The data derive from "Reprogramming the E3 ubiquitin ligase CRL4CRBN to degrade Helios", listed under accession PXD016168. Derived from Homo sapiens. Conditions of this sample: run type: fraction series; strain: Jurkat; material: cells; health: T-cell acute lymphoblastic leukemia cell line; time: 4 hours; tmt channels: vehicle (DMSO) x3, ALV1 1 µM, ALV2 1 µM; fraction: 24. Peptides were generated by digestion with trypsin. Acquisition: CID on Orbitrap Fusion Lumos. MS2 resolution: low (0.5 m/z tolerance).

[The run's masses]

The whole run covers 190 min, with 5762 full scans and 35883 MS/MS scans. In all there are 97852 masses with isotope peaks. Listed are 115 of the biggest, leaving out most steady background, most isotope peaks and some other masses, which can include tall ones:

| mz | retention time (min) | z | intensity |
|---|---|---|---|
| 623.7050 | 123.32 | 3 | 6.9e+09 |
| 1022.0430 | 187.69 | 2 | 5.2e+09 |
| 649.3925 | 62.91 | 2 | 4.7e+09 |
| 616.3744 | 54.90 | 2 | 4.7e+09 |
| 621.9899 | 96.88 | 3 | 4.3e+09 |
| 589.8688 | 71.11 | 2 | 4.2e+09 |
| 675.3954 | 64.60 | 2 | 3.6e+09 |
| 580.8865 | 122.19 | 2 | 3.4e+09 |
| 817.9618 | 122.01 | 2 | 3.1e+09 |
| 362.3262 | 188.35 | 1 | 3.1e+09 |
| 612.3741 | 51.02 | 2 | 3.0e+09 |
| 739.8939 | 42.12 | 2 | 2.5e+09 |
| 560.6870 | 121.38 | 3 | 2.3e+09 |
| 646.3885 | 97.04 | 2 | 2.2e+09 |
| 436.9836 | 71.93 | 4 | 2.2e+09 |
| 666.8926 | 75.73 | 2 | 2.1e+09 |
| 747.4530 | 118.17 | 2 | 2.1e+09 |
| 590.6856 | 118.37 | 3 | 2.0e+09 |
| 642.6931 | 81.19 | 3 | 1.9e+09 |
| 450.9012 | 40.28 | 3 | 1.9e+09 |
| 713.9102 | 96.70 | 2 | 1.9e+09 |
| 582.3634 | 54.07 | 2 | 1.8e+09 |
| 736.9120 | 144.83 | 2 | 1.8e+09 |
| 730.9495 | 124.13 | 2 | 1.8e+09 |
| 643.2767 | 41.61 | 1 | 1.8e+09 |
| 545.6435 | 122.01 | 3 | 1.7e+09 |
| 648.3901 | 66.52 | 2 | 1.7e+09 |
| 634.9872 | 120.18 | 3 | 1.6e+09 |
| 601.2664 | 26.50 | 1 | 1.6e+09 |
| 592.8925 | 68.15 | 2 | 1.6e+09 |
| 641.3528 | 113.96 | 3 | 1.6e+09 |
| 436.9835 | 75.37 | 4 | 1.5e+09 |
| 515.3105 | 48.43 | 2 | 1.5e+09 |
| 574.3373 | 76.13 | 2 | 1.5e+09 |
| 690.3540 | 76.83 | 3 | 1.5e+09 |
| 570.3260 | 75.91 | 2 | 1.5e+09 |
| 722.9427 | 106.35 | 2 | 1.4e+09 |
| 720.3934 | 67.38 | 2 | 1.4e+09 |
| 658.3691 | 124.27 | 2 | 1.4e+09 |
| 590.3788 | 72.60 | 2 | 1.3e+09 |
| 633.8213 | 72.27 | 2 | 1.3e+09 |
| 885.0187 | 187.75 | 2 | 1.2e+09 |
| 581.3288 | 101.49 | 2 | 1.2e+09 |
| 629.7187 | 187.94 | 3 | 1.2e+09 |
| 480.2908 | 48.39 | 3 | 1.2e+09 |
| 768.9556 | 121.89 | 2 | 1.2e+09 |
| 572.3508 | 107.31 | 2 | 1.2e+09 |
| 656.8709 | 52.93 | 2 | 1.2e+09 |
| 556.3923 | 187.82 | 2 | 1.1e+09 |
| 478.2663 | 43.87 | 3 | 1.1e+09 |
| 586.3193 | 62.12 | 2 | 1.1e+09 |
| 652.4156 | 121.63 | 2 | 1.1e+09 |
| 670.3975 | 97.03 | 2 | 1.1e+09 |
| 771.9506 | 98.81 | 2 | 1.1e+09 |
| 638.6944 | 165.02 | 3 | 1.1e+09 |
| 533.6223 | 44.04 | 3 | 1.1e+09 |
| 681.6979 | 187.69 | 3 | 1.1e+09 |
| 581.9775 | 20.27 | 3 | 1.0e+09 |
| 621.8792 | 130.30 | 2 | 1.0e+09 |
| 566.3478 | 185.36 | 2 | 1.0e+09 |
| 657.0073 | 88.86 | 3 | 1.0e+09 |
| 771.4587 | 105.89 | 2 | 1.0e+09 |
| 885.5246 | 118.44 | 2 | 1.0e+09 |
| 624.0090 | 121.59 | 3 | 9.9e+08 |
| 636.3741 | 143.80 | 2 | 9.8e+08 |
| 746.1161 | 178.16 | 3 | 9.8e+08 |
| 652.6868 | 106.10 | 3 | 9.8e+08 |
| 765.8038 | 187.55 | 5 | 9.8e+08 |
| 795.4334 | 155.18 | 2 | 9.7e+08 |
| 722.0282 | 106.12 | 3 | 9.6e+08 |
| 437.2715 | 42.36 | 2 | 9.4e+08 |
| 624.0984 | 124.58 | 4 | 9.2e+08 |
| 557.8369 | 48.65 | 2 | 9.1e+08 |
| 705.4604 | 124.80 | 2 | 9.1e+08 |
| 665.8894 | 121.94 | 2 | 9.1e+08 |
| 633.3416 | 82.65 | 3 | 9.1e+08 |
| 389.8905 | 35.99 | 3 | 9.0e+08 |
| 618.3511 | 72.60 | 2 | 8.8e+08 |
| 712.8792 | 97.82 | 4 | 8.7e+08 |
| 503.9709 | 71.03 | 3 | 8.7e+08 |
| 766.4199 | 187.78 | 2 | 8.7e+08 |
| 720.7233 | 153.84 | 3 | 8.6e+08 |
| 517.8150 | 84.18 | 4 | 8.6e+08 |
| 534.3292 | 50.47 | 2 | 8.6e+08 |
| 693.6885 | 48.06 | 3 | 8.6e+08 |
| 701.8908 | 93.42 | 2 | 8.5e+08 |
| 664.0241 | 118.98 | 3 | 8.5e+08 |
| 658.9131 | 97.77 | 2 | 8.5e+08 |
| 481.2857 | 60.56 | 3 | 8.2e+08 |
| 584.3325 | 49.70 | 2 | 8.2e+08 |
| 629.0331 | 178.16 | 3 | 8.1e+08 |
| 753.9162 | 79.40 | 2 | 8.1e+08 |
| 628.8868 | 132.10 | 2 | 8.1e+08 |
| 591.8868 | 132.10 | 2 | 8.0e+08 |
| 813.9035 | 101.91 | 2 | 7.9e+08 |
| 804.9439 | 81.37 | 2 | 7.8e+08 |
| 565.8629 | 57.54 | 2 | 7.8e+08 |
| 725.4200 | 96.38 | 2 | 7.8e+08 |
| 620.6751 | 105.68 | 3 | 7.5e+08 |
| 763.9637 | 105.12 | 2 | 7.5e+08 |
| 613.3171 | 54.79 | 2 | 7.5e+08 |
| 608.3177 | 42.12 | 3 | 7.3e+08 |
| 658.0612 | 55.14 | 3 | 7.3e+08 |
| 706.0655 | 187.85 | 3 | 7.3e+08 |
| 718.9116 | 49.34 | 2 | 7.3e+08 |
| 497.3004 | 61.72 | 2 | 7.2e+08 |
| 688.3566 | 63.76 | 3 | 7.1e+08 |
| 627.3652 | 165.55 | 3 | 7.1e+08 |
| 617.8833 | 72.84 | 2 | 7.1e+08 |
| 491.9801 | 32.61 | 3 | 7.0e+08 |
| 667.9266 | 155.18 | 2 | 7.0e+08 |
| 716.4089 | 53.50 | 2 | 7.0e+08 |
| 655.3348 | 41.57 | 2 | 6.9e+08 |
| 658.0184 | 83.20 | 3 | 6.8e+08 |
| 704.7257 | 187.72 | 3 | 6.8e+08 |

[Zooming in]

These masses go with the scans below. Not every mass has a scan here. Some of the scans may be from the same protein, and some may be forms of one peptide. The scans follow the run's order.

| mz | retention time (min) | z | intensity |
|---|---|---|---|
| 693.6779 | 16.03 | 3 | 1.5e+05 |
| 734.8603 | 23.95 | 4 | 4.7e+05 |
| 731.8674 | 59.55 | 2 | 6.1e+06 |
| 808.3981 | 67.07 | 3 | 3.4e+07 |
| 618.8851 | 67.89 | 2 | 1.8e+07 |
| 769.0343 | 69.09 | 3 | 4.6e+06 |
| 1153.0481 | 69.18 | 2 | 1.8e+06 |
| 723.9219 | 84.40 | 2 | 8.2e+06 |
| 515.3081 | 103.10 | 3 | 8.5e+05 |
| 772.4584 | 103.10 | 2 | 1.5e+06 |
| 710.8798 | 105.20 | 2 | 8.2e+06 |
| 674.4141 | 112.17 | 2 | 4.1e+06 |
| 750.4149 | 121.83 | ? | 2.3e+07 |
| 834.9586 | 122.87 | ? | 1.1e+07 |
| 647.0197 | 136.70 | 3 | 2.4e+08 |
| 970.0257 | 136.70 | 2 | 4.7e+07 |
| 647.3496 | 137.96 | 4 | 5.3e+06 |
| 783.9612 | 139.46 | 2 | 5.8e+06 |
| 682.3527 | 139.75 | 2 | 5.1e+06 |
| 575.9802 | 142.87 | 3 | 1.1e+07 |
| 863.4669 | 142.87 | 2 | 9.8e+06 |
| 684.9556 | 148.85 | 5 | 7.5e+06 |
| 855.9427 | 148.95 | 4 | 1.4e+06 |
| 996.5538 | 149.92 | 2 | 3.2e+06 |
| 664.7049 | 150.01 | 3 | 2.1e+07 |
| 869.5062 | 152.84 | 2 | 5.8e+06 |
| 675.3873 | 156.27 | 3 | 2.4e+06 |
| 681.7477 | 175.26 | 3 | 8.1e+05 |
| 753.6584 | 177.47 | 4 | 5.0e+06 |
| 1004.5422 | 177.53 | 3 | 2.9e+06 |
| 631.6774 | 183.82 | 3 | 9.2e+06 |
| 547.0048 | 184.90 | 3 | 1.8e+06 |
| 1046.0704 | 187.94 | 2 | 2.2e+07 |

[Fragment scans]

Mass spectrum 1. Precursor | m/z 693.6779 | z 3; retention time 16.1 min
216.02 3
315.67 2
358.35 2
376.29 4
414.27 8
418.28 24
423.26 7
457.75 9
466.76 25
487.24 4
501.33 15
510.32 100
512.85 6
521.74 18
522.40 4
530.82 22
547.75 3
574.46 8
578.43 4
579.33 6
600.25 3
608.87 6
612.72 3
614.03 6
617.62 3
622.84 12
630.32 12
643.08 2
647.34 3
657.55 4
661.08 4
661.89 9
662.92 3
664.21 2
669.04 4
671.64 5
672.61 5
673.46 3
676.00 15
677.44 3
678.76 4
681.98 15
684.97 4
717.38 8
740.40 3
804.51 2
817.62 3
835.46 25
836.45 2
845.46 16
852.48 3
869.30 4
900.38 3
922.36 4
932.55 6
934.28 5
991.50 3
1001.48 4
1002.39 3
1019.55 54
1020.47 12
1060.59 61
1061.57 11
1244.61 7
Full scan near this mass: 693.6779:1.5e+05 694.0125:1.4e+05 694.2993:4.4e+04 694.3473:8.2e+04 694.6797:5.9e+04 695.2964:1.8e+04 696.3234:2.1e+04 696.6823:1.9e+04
Proposed sequence: (+229.16)-QGGSASQSQPSPC(+57.02)DSK(+229.16)
Posterior probability: 0.99
Assignments: 376.29 = y1+; 578.43 = y3+; 835.46 = y5+; 418.28 = y5++; 1019.55 = y7+; 510.32 = y7++; 574.46 = y8++; 681.98 = y10++; 804.51 = y13++; 630.32 = b5+; 717.38 = b6+; 845.46 = b7+; 932.55 = b8+; 466.76 = b8++; 1060.59 = b9+; 530.82 = b9++; 579.33 = b10++; 1244.61 = b11+; 622.84 = b11++; 1001.48 = y7-H2O+; 457.75 = b8-H2O++; 521.74 = b9-H2O++; 836.45 = y5+ 13C; 1002.39 = y7-H2O+ 13C; 1020.47 = y7+ 13C; 1061.57 = b9+ 13C

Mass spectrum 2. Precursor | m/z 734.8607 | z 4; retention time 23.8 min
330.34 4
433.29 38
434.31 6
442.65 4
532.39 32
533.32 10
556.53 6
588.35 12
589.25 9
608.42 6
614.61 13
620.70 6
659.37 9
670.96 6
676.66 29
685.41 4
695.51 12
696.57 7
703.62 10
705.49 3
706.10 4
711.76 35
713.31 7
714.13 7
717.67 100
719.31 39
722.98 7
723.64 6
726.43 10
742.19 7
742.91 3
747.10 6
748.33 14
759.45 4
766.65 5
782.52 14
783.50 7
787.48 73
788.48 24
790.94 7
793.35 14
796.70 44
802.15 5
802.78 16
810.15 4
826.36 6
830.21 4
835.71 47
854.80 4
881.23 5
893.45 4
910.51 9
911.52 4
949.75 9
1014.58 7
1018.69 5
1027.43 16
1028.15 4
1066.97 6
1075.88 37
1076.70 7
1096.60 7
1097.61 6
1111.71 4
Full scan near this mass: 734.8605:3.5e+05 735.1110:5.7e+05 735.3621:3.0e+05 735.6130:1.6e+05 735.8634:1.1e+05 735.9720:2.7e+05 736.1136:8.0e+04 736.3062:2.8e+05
Proposed sequence: (+229.16)-ETQAQPPDGDHSPGNHEQSYVGK(+229.16)
Posterior probability: 0.99
Assignments: 433.29 = y2+; 532.39 = y3+; 695.51 = y4+; 782.52 = y5+; 910.51 = y6+; 722.98 = y11++; 766.65 = y12++; 614.61 = y15+++; 1027.43 = y17++; 1075.88 = y18++; 717.67 = y18+++; 588.35 = b3+; 659.37 = b4+; 787.48 = b5+; 1096.60 = b8+; 703.62 = b11++; 949.75 = b16++; 676.66 = b17+++; 719.31 = b18+++; 748.33 = b19+++; 802.78 = b20+++; 835.71 = b21+++; 759.45 = a5+; 434.31 = y2+ 13C; 533.32 = y3+ 13C; 696.57 = y4+ 13C; 783.50 = y5+ 13C; 788.48 = b5+ 13C; 911.52 = y6+ 13C; 1097.61 = b8+ 13C

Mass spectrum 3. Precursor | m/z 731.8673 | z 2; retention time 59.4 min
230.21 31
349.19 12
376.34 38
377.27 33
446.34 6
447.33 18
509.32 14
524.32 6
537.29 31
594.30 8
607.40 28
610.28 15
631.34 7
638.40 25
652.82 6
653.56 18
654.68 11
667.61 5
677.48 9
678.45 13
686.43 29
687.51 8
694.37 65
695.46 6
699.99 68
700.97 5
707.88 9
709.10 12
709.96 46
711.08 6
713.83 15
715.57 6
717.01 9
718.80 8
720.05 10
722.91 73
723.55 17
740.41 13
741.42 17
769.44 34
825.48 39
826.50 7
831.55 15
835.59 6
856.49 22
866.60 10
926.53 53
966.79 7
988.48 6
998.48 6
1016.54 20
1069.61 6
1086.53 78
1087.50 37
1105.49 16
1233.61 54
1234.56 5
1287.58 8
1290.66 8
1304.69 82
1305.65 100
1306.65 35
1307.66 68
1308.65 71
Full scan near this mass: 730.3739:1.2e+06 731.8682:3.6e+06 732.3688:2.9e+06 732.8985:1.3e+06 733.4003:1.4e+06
Proposed sequence: (+229.16)-FC(+57.02)TMSC(+57.02)AK(+229.16)
Posterior probability: 0.99
Assignments: 376.34 = y1+; 447.33 = y2+; 607.40 = y3+; 694.37 = y4+; 825.48 = y5+; 926.53 = y6+; 1086.53 = y7+; 537.29 = b2+; 638.40 = b3+; 769.44 = b4+; 856.49 = b5+; 1016.54 = b6+; 677.48 = y4-NH3+; 998.48 = b6-H2O+; 349.19 = a1+; 509.32 = a2+; 610.28 = a3+; 741.42 = a4+; 988.48 = a6+; 722.91 = parent-H2O++; 695.46 = y4+ 13C; 826.50 = y5+ 13C

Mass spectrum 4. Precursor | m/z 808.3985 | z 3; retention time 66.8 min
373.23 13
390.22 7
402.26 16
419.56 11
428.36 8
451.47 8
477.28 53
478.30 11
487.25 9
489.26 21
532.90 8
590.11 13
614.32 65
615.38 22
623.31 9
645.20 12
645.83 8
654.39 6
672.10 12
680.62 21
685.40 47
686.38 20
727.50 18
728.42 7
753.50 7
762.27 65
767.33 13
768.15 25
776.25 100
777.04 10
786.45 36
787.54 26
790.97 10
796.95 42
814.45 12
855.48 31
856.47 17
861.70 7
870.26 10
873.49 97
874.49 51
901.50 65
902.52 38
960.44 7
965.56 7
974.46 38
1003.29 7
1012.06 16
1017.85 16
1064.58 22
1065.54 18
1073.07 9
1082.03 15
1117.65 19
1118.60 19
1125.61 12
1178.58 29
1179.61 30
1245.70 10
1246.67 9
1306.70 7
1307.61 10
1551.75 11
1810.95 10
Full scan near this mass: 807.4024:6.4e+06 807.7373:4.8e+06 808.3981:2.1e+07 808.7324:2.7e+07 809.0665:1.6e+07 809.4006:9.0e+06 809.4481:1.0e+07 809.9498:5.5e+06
Proposed sequence: (+229.16)-GDSPVTSPFQNYSSIHSQSR
Posterior probability: 0.99
Assignments: 390.22 = y3+; 477.28 = y4+; 614.32 = y5+; 814.45 = y7+; 901.50 = y8+; 451.47 = y8++; 1064.58 = y9+; 532.90 = y9++; 1178.58 = y10+; 590.11 = y10++; 1306.70 = y11+; 776.25 = y13++; 870.26 = y15++; 402.26 = b2+; 489.26 = b3+; 685.40 = b5+; 786.45 = b6+; 873.49 = b7+; 1117.65 = b9+; 1245.70 = b10+; 623.31 = b10++; 680.62 = b11++; 762.27 = b12++; 974.46 = b16++; 1017.85 = b17++; 373.23 = y3-NH3+; 861.70 = y15-NH3++; 1003.29 = y18-NH3++; 855.48 = b7-H2O+; 727.50 = y6+ or y12++; 478.30 = y4+ 13C; 615.38 = y5+ 13C; 686.38 = b5+ 13C; 856.47 = b7-H2O+ 13C; 874.49 = b7+ 13C; 902.52 = y8+ 13C; 1065.54 = y9+ 13C; 1246.67 = b10+ 13C

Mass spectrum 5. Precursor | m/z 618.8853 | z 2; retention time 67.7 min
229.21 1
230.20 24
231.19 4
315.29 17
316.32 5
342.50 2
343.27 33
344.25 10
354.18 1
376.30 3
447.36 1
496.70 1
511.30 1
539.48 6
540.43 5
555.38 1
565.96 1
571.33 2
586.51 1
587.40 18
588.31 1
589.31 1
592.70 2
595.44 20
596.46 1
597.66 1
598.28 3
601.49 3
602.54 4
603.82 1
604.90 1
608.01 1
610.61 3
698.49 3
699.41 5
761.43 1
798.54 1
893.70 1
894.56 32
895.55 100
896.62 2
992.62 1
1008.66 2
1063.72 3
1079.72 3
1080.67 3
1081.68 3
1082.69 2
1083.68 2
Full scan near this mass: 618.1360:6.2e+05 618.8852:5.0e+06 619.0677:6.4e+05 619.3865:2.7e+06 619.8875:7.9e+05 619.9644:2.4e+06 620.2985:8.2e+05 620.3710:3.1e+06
Proposed sequence: (+229.16)-IPVPQQVAR
Posterior probability: 0.90
Assignments: 601.49 = y5+; 698.49 = y6+; 894.56 = y8+; 343.27 = b1+; 539.48 = b3+; 315.29 = a1+

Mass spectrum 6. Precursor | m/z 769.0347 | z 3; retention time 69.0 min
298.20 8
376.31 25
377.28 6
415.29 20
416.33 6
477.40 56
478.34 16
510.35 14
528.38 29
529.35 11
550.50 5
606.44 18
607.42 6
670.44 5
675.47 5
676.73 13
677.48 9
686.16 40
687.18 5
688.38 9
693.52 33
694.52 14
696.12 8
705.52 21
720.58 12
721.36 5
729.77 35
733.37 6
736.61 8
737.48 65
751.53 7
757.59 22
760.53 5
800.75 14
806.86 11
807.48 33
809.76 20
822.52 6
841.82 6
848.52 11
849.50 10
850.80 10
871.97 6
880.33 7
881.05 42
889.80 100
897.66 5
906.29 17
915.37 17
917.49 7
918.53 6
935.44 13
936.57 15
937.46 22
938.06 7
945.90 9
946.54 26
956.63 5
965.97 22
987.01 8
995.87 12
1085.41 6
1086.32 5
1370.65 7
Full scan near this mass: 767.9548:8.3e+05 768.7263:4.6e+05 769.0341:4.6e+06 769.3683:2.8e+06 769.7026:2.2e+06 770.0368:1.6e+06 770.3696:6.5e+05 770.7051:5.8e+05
Proposed sequence: TTIVIC(+57.02)C(+57.02)SPSSYNESETK(+229.16)
Posterior probability: 0.99
Assignments: 376.31 = y1+; 477.40 = y2+; 606.44 = y3+; 693.52 = y4+; 822.52 = y5+; 936.57 = y6+; 550.50 = y7++; 1370.65 = y10+; 686.16 = y10++; 729.77 = y11++; 809.76 = y12++; 889.80 = y13++; 945.90 = y14++; 995.87 = y15++; 415.29 = b4+; 528.38 = b5+; 688.38 = b6+; 848.52 = b7+; 935.44 = b8+; 806.86 = b14++; 850.80 = b15++; 915.37 = b16++; 675.47 = y4-H2O+; 720.58 = y11-H2O++; 298.20 = b3-H2O+; 510.35 = b5-H2O+; 670.44 = b6-H2O+; 917.49 = b8-H2O+; 733.37 = b13-H2O++; 956.63 = b17-H2O++; 377.28 = y1+ 13C; 416.33 = b4+ 13C; 478.34 = y2+ 13C; 529.35 = b5+ 13C; 607.42 = y3+ 13C; 694.52 = y4+ 13C

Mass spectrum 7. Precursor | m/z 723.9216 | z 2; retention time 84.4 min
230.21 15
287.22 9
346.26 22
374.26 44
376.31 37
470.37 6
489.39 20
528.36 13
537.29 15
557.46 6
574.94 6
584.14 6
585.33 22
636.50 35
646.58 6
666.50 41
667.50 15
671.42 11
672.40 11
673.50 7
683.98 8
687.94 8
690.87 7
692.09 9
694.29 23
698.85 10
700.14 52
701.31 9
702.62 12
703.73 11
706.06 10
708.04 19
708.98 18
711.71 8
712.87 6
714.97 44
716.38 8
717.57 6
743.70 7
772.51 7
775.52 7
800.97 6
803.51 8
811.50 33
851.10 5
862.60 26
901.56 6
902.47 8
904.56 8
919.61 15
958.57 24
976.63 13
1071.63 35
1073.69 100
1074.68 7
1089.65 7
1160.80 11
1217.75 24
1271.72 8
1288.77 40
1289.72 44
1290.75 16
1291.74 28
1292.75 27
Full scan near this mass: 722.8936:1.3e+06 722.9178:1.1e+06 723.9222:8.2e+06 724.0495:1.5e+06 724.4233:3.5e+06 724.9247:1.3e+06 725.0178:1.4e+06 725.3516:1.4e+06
Proposed sequence: (+229.16)-GSPGGPEFLK(+229.16)
Posterior probability: 0.99
Assignments: 376.31 = y1+; 489.39 = y2+; 636.50 = y3+; 862.60 = y5+; 919.61 = y6+; 976.63 = y7+; 1073.69 = y8+; 537.29 = y8++; 1160.80 = y9+; 287.22 = b1+; 374.26 = b2+; 528.36 = b4+; 585.33 = b5+; 811.50 = b7+; 958.57 = b8+; 1071.63 = b9+; 901.56 = y6-H2O+; 346.26 = a2+; 557.46 = a5+; 714.97 = parent-H2O++; 1074.68 = y8+ 13C

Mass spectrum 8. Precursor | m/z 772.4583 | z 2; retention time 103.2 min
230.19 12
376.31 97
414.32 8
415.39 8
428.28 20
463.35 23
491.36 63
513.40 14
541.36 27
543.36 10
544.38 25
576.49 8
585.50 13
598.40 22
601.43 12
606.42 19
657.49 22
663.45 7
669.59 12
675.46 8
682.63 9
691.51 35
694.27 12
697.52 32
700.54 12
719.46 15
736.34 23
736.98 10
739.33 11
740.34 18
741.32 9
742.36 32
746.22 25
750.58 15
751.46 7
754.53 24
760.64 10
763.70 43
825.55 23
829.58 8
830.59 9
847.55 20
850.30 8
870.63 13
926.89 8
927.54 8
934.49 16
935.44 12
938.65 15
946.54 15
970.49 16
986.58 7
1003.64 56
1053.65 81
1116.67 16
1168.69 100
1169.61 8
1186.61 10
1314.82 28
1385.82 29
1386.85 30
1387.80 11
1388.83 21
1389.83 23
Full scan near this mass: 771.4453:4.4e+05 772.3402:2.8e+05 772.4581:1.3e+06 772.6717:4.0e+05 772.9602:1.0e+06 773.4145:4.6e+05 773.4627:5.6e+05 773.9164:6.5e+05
Proposed sequence: (+229.16)-PTLGVQLDDK(+229.16)
Posterior probability: 0.99
Assignments: 376.31 = y1+; 491.36 = y2+; 606.42 = y3+; 719.46 = y4+; 847.55 = y5+; 946.54 = y6+; 1003.64 = y7+; 1116.67 = y8+; 428.28 = b2+; 541.36 = b3+; 598.40 = b4+; 697.52 = b5+; 825.55 = b6+; 938.65 = b7+; 1053.65 = b8+; 1168.69 = b9+; 829.58 = y5-H2O+; 415.39 = y5-H2O++; 986.58 = y7-NH3+; 513.40 = a3+; 763.70 = parent-H2O++; 1169.61 = b9+ 13C

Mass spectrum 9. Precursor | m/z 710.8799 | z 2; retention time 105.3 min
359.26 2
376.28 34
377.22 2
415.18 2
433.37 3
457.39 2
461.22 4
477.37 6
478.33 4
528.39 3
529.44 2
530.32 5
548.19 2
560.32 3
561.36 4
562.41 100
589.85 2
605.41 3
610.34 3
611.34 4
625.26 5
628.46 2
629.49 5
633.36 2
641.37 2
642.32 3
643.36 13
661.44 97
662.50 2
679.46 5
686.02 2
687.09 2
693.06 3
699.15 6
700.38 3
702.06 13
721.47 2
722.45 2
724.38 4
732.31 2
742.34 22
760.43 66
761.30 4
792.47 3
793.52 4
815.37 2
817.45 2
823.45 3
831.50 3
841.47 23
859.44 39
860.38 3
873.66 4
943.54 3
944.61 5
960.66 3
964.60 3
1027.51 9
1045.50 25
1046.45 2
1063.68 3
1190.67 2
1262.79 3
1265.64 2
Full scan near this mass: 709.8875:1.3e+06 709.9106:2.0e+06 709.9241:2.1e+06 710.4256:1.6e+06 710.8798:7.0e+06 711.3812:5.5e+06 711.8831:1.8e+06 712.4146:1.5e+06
Proposed sequence: TEDDSLVVWK(+229.16)
Posterior probability: 0.99
Assignments: 376.28 = y1+; 562.41 = y2+; 661.44 = y3+; 873.66 = y5+; 960.66 = y6+; 1190.67 = y8+; 461.22 = b4+; 548.19 = b5+; 859.44 = b8+; 1045.50 = b9+; 359.26 = y1-NH3+; 742.34 = b7-H2O+; 841.47 = b8-H2O+; 1027.51 = b9-H2O+; 643.36 = b6-H2O+ or y3-H2O+; 760.43 = y4+ or b7+; 702.06 = parent-H2O++; 377.22 = y1+ 13C; 662.50 = y3+ 13C; 860.38 = b8+ 13C; 1046.45 = b9+ 13C

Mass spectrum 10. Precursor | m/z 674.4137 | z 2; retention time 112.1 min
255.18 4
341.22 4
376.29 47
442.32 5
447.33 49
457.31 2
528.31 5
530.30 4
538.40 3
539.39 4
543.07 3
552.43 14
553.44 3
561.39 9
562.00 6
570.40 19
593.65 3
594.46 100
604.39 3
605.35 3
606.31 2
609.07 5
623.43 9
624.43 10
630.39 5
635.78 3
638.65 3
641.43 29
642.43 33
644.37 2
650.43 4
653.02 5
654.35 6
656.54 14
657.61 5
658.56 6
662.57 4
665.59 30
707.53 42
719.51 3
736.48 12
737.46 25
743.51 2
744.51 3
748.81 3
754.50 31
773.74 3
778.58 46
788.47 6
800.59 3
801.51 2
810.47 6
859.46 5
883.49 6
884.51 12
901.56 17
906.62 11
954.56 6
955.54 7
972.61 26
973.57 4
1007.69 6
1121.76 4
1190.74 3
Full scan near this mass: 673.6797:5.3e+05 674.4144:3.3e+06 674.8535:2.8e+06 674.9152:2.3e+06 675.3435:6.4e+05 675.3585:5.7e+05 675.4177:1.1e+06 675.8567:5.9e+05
Proposed sequence: LINTQAIFAK(+229.16)
Posterior probability: 0.99
Assignments: 376.29 = y1+; 447.33 = y2+; 594.46 = y3+; 707.53 = y4+; 778.58 = y5+; 906.62 = y6+; 1007.69 = y7+; 1121.76 = y8+; 561.39 = y8++; 341.22 = b3+; 442.32 = b4+; 570.40 = b5+; 641.43 = b6+; 754.50 = b7+; 901.56 = b8+; 972.61 = b9+; 623.43 = b6-H2O+; 624.43 = b6-NH3+; 736.48 = b7-H2O+; 737.46 = b7-NH3+; 883.49 = b8-H2O+; 884.51 = b8-NH3+; 954.56 = b9-H2O+; 955.54 = b9-NH3+; 552.43 = b5-H2O+ or y8-H2O++; 665.59 = parent-H2O++; 973.57 = b9+ 13C

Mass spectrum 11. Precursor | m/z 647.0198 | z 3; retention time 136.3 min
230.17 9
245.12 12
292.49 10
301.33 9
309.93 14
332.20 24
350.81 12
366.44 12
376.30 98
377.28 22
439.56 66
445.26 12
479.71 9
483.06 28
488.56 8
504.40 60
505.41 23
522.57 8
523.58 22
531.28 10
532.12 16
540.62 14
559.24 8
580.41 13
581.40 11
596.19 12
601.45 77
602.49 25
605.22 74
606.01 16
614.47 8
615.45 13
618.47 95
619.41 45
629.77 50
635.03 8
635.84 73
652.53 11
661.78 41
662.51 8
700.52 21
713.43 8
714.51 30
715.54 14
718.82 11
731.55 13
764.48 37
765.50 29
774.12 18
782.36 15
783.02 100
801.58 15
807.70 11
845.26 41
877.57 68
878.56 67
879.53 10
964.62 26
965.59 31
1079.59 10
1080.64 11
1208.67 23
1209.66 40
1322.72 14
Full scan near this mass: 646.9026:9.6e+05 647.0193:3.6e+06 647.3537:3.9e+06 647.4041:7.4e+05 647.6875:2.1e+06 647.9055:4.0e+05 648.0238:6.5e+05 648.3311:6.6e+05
Proposed sequence: (+229.16)-EYELLSDELNQK(+229.16)
Posterior probability: 0.99
Assignments: 376.30 = y1+; 504.40 = y2+; 618.47 = y3+; 309.93 = y3++; 731.55 = y4+; 366.44 = y4++; 488.56 = y6++; 532.12 = y7++; 764.48 = b4+; 877.57 = b5+; 439.56 = b5++; 964.62 = b6+; 483.06 = b6++; 1079.59 = b7+; 540.62 = b7++; 1208.67 = b8+; 605.22 = b8++; 661.78 = b9++; 601.45 = y3-NH3+; 714.51 = y4-NH3+; 700.52 = y10-H2O++; 652.53 = b9-H2O++; 377.28 = y1+ 13C; 505.41 = y2+ 13C; 602.49 = y3-NH3+ 13C; 619.41 = y3+ 13C; 715.54 = y4-NH3+ 13C

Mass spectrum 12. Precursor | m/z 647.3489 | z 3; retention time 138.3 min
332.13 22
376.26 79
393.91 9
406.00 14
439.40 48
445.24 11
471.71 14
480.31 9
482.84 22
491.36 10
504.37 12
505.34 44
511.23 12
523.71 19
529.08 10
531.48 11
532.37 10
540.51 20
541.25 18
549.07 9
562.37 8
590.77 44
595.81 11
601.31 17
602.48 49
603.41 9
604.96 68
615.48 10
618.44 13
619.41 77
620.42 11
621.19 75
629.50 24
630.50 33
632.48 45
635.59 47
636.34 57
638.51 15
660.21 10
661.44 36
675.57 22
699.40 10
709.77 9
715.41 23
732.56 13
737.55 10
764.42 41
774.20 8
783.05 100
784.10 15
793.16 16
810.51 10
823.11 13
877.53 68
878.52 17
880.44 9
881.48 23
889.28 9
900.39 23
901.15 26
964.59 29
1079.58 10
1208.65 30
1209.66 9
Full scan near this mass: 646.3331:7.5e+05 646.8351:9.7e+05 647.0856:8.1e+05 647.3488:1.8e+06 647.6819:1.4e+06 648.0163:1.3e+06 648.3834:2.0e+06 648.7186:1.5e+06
Compared with scan 11, the neutral mass is about 0.99 Da heavier. Recurring here: scan 11's b6+, b6++, b7+, b7++, b8+, b8++, b9++ and y1+.
Proposed sequence: (+229.16)-EYELLSDELNQ(+0.98)K(+229.16)
Posterior probability: 0.90
Next best: (+229.16)-EYELLSDELN(+0.98)QK(+229.16), 0.05
Too few site-determining ions to place the modification firmly.
Assignments (best match): 376.26 = y1+; 505.34 = y2+; 619.41 = y3+; 732.56 = y4+; 764.42 = b4+; 877.53 = b5+; 439.40 = b5++; 964.59 = b6+; 482.84 = b6++; 1079.58 = b7+; 540.51 = b7++; 1208.65 = b8+; 604.96 = b8++; 661.44 = b9++; 783.05 = b11++; 715.41 = y4-NH3+; 531.48 = b7-H2O++; 595.81 = b8-H2O++; 620.42 = y3+ 13C; 878.52 = b5+ 13C; 1209.66 = b8+ 13C

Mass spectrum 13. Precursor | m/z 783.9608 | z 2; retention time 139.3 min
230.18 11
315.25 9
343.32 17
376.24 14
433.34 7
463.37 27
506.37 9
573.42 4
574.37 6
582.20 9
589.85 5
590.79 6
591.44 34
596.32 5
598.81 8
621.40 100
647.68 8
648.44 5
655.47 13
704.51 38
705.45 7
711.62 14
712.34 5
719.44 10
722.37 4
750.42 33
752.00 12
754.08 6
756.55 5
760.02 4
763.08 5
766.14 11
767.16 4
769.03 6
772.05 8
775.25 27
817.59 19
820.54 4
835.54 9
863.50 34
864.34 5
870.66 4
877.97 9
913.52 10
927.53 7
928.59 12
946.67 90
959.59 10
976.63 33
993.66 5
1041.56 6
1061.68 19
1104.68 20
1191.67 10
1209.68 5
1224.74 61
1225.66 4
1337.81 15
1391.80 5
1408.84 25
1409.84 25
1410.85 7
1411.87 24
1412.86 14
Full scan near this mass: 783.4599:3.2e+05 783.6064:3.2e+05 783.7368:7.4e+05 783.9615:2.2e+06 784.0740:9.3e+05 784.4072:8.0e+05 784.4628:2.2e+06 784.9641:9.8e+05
Proposed sequence: (+229.16)-IYDEILQSK(+229.16)
Posterior probability: 0.99
Assignments: 376.24 = y1+; 463.37 = y2+; 591.44 = y3+; 704.51 = y4+; 817.59 = y5+; 946.67 = y6+; 1061.68 = y7+; 1224.74 = y8+; 343.32 = b1+; 506.37 = b2+; 621.40 = b3+; 750.42 = b4+; 863.50 = b5+; 976.63 = b6+; 1104.68 = b7+; 1191.67 = b8+; 573.42 = y3-H2O+; 574.37 = y3-NH3+; 928.59 = y6-H2O+; 315.25 = a1+; 722.37 = a4+; 835.54 = a5+; 775.25 = parent-H2O++; 705.45 = y4+ 13C; 864.34 = b5+ 13C; 1225.66 = y8+ 13C

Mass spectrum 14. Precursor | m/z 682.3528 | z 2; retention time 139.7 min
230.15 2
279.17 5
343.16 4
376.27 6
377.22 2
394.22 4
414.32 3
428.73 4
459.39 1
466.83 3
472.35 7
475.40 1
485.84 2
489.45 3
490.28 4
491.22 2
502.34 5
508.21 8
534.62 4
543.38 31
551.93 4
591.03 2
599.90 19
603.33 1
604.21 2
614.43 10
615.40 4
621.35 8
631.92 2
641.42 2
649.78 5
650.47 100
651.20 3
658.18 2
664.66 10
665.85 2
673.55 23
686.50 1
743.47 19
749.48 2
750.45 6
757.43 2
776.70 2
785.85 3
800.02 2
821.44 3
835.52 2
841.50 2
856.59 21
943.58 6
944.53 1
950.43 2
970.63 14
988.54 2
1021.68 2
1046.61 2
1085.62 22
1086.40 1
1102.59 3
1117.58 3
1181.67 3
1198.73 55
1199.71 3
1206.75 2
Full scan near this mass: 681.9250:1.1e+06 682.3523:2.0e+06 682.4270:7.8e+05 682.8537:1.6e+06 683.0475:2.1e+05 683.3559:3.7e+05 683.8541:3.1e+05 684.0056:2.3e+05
Proposed sequence: (+229.16)-ALEAELNDLM(+15.99)
Posterior probability: 0.99
Assignments: 279.17 = y2+; 394.22 = y3+; 508.21 = y4+; 621.35 = y5+; 750.45 = y6+; 821.44 = y7+; 414.32 = b2+; 543.38 = b3+; 614.43 = b4+; 743.47 = b5+; 856.59 = b6+; 970.63 = b7+; 1085.62 = b8+; 1198.73 = b9+; 376.27 = y3-H2O+; 490.28 = y4-H2O+; 1181.67 = b9-NH3+; 673.55 = parent-H2O++; 377.22 = y3-H2O+ 13C; 615.40 = b4+ 13C; 1199.71 = b9+ 13C

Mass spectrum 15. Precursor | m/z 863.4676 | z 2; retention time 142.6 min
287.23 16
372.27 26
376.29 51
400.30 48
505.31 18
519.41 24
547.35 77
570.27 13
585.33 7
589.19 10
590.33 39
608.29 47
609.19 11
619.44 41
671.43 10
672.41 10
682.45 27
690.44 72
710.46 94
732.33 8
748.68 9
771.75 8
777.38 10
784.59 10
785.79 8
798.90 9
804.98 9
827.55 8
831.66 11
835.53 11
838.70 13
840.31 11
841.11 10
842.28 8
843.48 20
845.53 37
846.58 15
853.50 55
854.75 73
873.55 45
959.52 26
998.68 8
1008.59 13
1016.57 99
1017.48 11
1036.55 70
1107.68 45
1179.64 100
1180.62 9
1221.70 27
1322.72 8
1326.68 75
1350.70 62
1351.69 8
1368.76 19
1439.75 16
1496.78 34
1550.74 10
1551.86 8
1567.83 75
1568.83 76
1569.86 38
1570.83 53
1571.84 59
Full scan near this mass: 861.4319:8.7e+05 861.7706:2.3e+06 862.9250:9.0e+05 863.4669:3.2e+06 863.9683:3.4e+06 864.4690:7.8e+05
Proposed sequence: (+229.16)-GLFYYYANEK(+229.16)
Posterior probability: 0.99
Assignments: 376.29 = y1+; 505.31 = y2+; 619.44 = y3+; 690.44 = y4+; 853.50 = y5+; 1016.57 = y6+; 1179.64 = y7+; 590.33 = y7++; 1326.68 = y8+; 1439.75 = y9+; 287.23 = b1+; 400.30 = b2+; 547.35 = b3+; 710.46 = b4+; 873.55 = b5+; 1036.55 = b6+; 1107.68 = b7+; 1221.70 = b8+; 1350.70 = b9+; 672.41 = y4-H2O+; 835.53 = y5-H2O+; 998.68 = y6-H2O+; 372.27 = a2+; 519.41 = a3+; 682.45 = a4+; 1008.59 = a6+; 1322.72 = a9+; 854.75 = parent-H2O++; 1017.48 = y6+ 13C; 1180.62 = y7+ 13C; 1351.69 = b9+ 13C

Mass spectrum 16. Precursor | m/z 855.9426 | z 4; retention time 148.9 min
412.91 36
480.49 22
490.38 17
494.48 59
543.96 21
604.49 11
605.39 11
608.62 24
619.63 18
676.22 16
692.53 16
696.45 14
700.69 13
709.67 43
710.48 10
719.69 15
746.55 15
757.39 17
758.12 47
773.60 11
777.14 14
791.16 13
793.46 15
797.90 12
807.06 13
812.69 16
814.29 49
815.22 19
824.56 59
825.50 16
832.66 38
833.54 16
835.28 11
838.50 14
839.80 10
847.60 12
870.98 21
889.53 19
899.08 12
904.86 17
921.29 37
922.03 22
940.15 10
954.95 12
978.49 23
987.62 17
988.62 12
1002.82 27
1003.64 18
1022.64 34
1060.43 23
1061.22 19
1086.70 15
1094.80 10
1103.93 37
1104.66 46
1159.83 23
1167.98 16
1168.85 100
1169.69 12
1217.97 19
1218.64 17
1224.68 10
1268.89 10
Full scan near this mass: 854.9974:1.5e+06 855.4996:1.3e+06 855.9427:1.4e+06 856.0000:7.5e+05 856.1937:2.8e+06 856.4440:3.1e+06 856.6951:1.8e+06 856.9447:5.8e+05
Proposed sequence: (+229.16)-HTLDQYVESDYTLLYLHHGLTSDNK(+229.16)
Posterior probability: 0.99
Assignments: 490.38 = y2+; 692.53 = y4+; 793.46 = y5+; 814.29 = y12++; 921.29 = y14++; 1002.82 = y15++; 1060.43 = y16++; 1103.93 = y17++; 1167.98 = y18++; 1217.97 = y19++; 696.45 = b4+; 824.56 = b5+; 412.91 = b5++; 987.62 = b6+; 494.48 = b6++; 1086.70 = b7+; 543.96 = b7++; 709.67 = b10++; 791.16 = b11++; 832.66 = b12-H2O++; 825.50 = b5+ 13C; 988.62 = b6+ 13C

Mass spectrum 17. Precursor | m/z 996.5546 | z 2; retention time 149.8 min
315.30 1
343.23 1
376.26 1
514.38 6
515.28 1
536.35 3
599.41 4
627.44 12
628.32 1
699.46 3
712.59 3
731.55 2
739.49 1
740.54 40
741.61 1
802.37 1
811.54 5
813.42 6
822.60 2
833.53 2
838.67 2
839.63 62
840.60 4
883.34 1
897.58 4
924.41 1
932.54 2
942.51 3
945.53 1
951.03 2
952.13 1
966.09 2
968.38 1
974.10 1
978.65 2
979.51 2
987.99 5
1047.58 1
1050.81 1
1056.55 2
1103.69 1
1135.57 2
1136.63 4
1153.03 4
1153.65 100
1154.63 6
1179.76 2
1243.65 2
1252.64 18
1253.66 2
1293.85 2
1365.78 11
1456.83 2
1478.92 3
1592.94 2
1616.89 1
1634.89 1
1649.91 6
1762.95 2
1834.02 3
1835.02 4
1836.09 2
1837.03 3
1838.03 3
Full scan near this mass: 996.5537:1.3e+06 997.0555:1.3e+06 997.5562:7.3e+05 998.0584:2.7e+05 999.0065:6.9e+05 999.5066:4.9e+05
Proposed sequence: (+229.16)-IGNLLVPNENYC(+57.02)K(+229.16)
Posterior probability: 0.99
Assignments: 536.35 = y2+; 699.46 = y3+; 813.42 = y4+; 942.51 = y5+; 1153.65 = y7+; 1252.64 = y8+; 1365.78 = y9+; 1478.92 = y10+; 1592.94 = y11+; 1649.91 = y12+; 514.38 = b3+; 627.44 = b4+; 740.54 = b5+; 839.63 = b6+; 1179.76 = b9+; 1456.83 = b11+; 1616.89 = b12+; 1135.57 = y7-H2O+; 1136.63 = y7-NH3+; 822.60 = b6-NH3+; 315.30 = a1+; 599.41 = a4+; 712.59 = a5+; 811.54 = a6+; 515.28 = b3+ 13C; 628.32 = b4+ 13C; 741.61 = b5+ 13C; 840.60 = b6+ 13C; 1154.63 = y7+ 13C; 1253.66 = y8+ 13C

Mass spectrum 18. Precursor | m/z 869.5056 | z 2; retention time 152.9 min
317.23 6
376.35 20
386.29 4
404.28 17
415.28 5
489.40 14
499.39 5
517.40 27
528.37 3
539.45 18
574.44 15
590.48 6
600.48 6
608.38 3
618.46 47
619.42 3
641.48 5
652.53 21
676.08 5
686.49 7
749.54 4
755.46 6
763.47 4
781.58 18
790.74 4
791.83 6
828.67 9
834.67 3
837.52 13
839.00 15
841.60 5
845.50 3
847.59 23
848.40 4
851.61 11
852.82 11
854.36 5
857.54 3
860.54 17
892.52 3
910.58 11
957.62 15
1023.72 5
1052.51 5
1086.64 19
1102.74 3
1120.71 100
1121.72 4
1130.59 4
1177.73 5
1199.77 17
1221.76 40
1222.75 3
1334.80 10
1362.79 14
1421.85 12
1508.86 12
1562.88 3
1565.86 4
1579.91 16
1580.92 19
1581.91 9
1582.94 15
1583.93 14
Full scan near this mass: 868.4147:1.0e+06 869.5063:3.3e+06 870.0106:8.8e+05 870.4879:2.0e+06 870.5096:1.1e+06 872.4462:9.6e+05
Proposed sequence: (+229.16)-SSITPLEELYK(+229.16)
Posterior probability: 0.99
Assignments: 539.45 = y2+; 652.53 = y3+; 781.58 = y4+; 910.58 = y5+; 1023.72 = y6+; 1120.71 = y7+; 1221.76 = y8+; 1334.80 = y9+; 1421.85 = y10+; 317.23 = b1+; 404.28 = b2+; 517.40 = b3+; 618.46 = b4+; 828.67 = b6+; 957.62 = b7+; 1086.64 = b8+; 1199.77 = b9+; 1362.79 = b10+; 763.47 = y4-H2O+; 892.52 = y5-H2O+; 1102.74 = y7-H2O+; 386.29 = b2-H2O+; 499.39 = b3-H2O+; 600.48 = b4-H2O+; 489.40 = a3+; 590.48 = a4+; 376.35 = y1+ or a2+; 860.54 = parent-H2O++; 619.42 = b4+ 13C; 1121.72 = y7+ 13C; 1222.75 = y8+ 13C

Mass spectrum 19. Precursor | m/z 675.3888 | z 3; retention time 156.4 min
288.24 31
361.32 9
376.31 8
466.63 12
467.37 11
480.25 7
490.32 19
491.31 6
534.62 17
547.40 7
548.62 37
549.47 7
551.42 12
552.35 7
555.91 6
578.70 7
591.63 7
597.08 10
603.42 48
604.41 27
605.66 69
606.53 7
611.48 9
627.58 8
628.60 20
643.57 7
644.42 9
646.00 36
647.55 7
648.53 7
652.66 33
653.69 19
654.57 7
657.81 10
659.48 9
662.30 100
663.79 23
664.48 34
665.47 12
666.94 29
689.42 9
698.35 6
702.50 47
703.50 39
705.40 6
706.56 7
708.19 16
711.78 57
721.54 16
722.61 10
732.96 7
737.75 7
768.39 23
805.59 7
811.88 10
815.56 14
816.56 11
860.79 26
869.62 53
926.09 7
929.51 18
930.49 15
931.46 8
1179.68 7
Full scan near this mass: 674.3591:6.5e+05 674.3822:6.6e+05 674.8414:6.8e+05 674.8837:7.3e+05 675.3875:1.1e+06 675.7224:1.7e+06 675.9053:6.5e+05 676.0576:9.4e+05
Proposed sequence: (+229.16)-IHALGPNYNLVISDLR
Posterior probability: 0.99
Assignments: 288.24 = y2+; 490.32 = y4+; 603.42 = y5+; 702.50 = y6+; 815.56 = y7+; 929.51 = y8+; 652.66 = y11++; 737.75 = y13++; 480.25 = b2+; 551.42 = b3+; 664.48 = b4+; 721.54 = b5+; 361.32 = b5++; 548.62 = b8++; 605.66 = b9++; 662.30 = b10++; 711.78 = b11++; 768.39 = b12++; 811.88 = b13++; 643.57 = y11-H2O++; 491.31 = y4+ 13C; 665.47 = b4+ 13C

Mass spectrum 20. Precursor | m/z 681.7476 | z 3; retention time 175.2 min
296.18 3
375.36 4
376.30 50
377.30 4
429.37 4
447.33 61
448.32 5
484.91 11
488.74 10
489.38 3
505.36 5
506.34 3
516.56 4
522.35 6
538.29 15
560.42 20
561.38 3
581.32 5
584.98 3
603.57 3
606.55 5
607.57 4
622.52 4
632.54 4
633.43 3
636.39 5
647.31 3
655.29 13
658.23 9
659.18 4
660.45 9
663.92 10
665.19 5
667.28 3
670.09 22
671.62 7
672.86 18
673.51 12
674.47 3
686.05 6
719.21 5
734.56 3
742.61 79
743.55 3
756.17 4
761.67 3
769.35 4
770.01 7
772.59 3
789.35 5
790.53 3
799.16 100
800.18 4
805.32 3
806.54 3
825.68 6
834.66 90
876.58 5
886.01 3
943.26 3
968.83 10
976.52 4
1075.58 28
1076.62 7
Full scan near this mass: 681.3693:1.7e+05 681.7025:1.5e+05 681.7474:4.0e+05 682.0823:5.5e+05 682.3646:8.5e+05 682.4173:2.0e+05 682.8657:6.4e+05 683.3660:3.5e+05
Proposed sequence: (+229.16)-M(+15.99)LTQQEVPVVILAK(+229.16)
Posterior probability: 0.99
Assignments: 376.30 = y1+; 447.33 = y2+; 560.42 = y3+; 673.51 = y4+; 772.59 = y5+; 968.83 = y7+; 484.91 = y7++; 976.52 = b6+; 488.74 = b6++; 1075.58 = b7+; 538.29 = b7++; 636.39 = b9++; 742.61 = b11++; 799.16 = b12++; 834.66 = b13++; 429.37 = y2-H2O+; 448.32 = y2+ 13C; 561.38 = y3+ 13C; 674.47 = y4+ 13C; 1076.62 = b7+ 13C

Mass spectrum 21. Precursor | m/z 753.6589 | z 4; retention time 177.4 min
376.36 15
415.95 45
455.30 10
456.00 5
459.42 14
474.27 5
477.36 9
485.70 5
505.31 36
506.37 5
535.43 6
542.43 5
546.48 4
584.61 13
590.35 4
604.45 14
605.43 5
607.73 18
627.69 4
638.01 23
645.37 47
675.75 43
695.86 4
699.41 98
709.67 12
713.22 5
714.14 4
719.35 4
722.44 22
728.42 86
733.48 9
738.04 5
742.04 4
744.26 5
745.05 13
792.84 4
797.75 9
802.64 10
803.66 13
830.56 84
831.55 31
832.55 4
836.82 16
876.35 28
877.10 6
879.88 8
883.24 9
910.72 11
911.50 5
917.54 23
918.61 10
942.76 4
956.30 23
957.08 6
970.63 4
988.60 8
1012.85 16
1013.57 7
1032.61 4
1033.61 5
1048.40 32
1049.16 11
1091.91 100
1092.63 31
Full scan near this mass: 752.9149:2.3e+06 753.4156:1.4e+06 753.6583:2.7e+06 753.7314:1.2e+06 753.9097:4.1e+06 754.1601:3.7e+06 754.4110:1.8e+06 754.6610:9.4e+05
Proposed sequence: (+229.16)-K(+229.16)PPQPPGPC(+57.02)WFC(+57.02)LASPEVEK(+229.16)
Posterior probability: 0.99
Assignments: 376.36 = y1+; 505.31 = y2+; 604.45 = y3+; 733.48 = y4+; 830.56 = y5+; 415.95 = y5++; 917.54 = y6+; 459.42 = y6++; 988.60 = y7+; 455.30 = b4++; 709.67 = b9++; 802.64 = b10++; 876.35 = b11++; 956.30 = b12++; 1012.85 = b13++; 1048.40 = b14++; 1091.91 = b15++; 970.63 = y7-H2O+; 506.37 = y2+ 13C; 605.43 = y3+ 13C; 831.55 = y5+ 13C; 918.61 = y6+ 13C

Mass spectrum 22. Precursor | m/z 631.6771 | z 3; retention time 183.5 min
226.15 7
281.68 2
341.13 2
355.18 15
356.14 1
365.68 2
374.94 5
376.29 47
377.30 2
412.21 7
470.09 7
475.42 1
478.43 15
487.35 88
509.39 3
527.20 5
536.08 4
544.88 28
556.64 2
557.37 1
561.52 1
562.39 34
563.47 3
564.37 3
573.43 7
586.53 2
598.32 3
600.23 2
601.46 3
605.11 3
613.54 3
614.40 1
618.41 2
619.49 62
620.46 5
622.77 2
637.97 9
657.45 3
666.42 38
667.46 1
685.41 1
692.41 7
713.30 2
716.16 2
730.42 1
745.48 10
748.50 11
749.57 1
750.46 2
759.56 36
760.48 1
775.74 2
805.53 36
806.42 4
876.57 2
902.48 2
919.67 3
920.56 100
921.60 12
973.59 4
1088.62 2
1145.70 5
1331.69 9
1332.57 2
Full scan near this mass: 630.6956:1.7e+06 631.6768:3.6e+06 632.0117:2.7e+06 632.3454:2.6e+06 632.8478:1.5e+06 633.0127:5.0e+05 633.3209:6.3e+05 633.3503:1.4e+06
Proposed sequence: (+229.16)-LSDFIDPQEGWK(+229.16)
Posterior probability: 0.99
Assignments: 376.29 = y1+; 562.39 = y2+; 619.49 = y3+; 748.50 = y4+; 374.94 = y4++; 973.59 = y6+; 487.35 = y6++; 1088.62 = y7+; 544.88 = y7++; 692.41 = b4+; 805.53 = b5+; 920.56 = b6+; 509.39 = b7++; 1145.70 = b8+; 573.43 = b8++; 637.97 = b9++; 1331.69 = b10+; 666.42 = b10++; 759.56 = b11++; 478.43 = y6-H2O++; 657.45 = b10-H2O++; 377.30 = y1+ 13C; 563.47 = y2+ 13C; 620.46 = y3+ 13C; 749.57 = y4+ 13C; 806.42 = b5+ 13C; 921.60 = b6+ 13C; 1332.57 = b10+ 13C

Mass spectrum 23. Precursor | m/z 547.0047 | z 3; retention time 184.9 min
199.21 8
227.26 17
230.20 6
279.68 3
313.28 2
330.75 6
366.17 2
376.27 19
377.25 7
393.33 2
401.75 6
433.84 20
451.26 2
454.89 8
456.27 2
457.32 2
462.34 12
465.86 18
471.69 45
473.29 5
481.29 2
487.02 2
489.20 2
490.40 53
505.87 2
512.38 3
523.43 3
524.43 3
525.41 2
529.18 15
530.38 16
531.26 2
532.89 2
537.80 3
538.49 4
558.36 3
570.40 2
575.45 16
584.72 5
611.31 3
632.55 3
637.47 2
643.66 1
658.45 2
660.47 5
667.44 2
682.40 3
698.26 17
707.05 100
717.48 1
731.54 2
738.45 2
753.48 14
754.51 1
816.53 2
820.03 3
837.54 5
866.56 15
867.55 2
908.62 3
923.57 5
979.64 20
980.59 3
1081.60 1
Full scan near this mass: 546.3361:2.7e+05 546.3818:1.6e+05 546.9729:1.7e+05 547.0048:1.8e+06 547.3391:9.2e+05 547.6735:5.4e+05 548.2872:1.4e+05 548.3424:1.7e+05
Proposed sequence: ILPTLEAVAALGNK(+229.16)
Posterior probability: 0.99
Assignments: 376.27 = y1+; 490.40 = y2+; 660.47 = y4+; 330.75 = y4++; 731.54 = y5+; 487.02 = y8++; 707.05 = y12++; 227.26 = b2+; 538.49 = b5+; 667.44 = b6+; 738.45 = b7+; 837.54 = b8+; 908.62 = b9+; 454.89 = b9++; 979.64 = b10+; 575.45 = b12++; 632.55 = b13++; 473.29 = y2-NH3+; 530.38 = y3-NH3+; 199.21 = a2+; 531.26 = y3-NH3+ 13C; 980.59 = b10+ 13C

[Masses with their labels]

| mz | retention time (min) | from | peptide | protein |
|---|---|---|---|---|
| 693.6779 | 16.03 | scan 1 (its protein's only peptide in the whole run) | (+229.16)-QGGSASQSQPSPC(+57.02)DSK(+229.16) | BCL9 (rests on one peptide) |
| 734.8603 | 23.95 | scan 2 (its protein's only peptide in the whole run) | (+229.16)-ETQAQPPDGDHSPGNHEQSYVGK(+229.16) | PEX16 (rests on one peptide) |
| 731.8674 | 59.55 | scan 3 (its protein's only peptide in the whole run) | (+229.16)-FC(+57.02)TMSC(+57.02)AK(+229.16) | PHC3 (rests on one peptide) |
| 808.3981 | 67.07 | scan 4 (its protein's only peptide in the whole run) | (+229.16)-GDSPVTSPFQNYSSIHSQSR | ANAPC1 (rests on one peptide) |
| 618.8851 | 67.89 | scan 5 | (+229.16)-IPVPQQVAR | LARS2 |
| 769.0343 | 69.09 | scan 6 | TTIVIC(+57.02)C(+57.02)SPSSYNESETK(+229.16) | KIF5B |
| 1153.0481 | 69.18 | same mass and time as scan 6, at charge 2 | TTIVIC(+57.02)C(+57.02)SPSSYNESETK(+229.16) | KIF5B |
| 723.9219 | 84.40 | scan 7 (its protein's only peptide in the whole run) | (+229.16)-GSPGGPEFLK(+229.16) | FLYWCH1 (rests on one peptide) |
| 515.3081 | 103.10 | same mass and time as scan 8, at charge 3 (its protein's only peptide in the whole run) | (+229.16)-PTLGVQLDDK(+229.16) | THOC5 (rests on one peptide) |
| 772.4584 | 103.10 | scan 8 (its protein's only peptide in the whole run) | (+229.16)-PTLGVQLDDK(+229.16) | THOC5 (rests on one peptide) |
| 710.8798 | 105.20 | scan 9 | TEDDSLVVWK(+229.16) | NEK9 |
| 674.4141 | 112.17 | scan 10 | LINTQAIFAK(+229.16) | DHPS |
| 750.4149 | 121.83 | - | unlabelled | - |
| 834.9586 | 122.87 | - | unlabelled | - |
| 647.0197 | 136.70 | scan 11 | (+229.16)-EYELLSDELNQK(+229.16) | KIF5B |
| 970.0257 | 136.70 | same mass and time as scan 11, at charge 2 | (+229.16)-EYELLSDELNQK(+229.16) | KIF5B |
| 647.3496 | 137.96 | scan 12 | (+229.16)-EYELLSDELNQ(+0.98)K(+229.16) (site uncertain) | KIF5B |
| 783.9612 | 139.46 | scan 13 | (+229.16)-IYDEILQSK(+229.16) | CD84 |
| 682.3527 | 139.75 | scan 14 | (+229.16)-ALEAELNDLM(+15.99) | CTDP1 |
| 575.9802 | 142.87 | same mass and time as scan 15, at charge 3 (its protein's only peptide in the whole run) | (+229.16)-GLFYYYANEK(+229.16) | SKAP1 (rests on one peptide) |
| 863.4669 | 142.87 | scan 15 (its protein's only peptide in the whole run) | (+229.16)-GLFYYYANEK(+229.16) | SKAP1 (rests on one peptide) |
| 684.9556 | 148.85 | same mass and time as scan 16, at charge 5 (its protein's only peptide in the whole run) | (+229.16)-HTLDQYVESDYTLLYLHHGLTSDNK(+229.16) | ARHGAP1 (rests on one peptide) |
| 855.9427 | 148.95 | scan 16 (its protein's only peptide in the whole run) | (+229.16)-HTLDQYVESDYTLLYLHHGLTSDNK(+229.16) | ARHGAP1 (rests on one peptide) |
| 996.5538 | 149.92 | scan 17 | (+229.16)-IGNLLVPNENYC(+57.02)K(+229.16) | DHPS |
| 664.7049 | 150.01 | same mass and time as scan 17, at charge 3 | (+229.16)-IGNLLVPNENYC(+57.02)K(+229.16) | DHPS |
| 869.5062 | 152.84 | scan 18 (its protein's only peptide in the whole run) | (+229.16)-SSITPLEELYK(+229.16) | GDI1 (rests on one peptide) |
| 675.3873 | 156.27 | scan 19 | (+229.16)-IHALGPNYNLVISDLR | CD84 |
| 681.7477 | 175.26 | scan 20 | (+229.16)-M(+15.99)LTQQEVPVVILAK(+229.16) | LARS2 |
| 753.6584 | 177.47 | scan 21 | (+229.16)-K(+229.16)PPQPPGPC(+57.02)WFC(+57.02)LASPEVEK(+229.16) | CWF19L1 |
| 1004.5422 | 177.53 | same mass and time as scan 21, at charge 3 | (+229.16)-K(+229.16)PPQPPGPC(+57.02)WFC(+57.02)LASPEVEK(+229.16) | CWF19L1 |
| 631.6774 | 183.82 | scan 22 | (+229.16)-LSDFIDPQEGWK(+229.16) | IRAK4 |
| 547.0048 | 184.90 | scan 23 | ILPTLEAVAALGNK(+229.16) | ILF2 |
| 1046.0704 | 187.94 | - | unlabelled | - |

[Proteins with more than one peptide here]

- Scans 5 and 20: 2 peptides of Leucine--tRNA ligase, mitochondrial (LARS2, Q15031). These scans cover residues 350-363 and 853-861 of its 903 residues.
- Scans 6, 11 and 12: 2 peptides of Kinesin-1 heavy chain (KIF5B, P33176). These scans cover residues 296-313 and 515-526 of its 963 residues.
- Scans 10 and 17: 2 peptides of Deoxyhypusine synthase (DHPS, P49366). These scans cover residues 166-178 and 265-274 of its 369 residues.
- Scans 13 and 19: 2 peptides of SLAM family member 5 (CD84, Q9UIB8). These scans cover residues 85-100 and 295-303 of its 345 residues.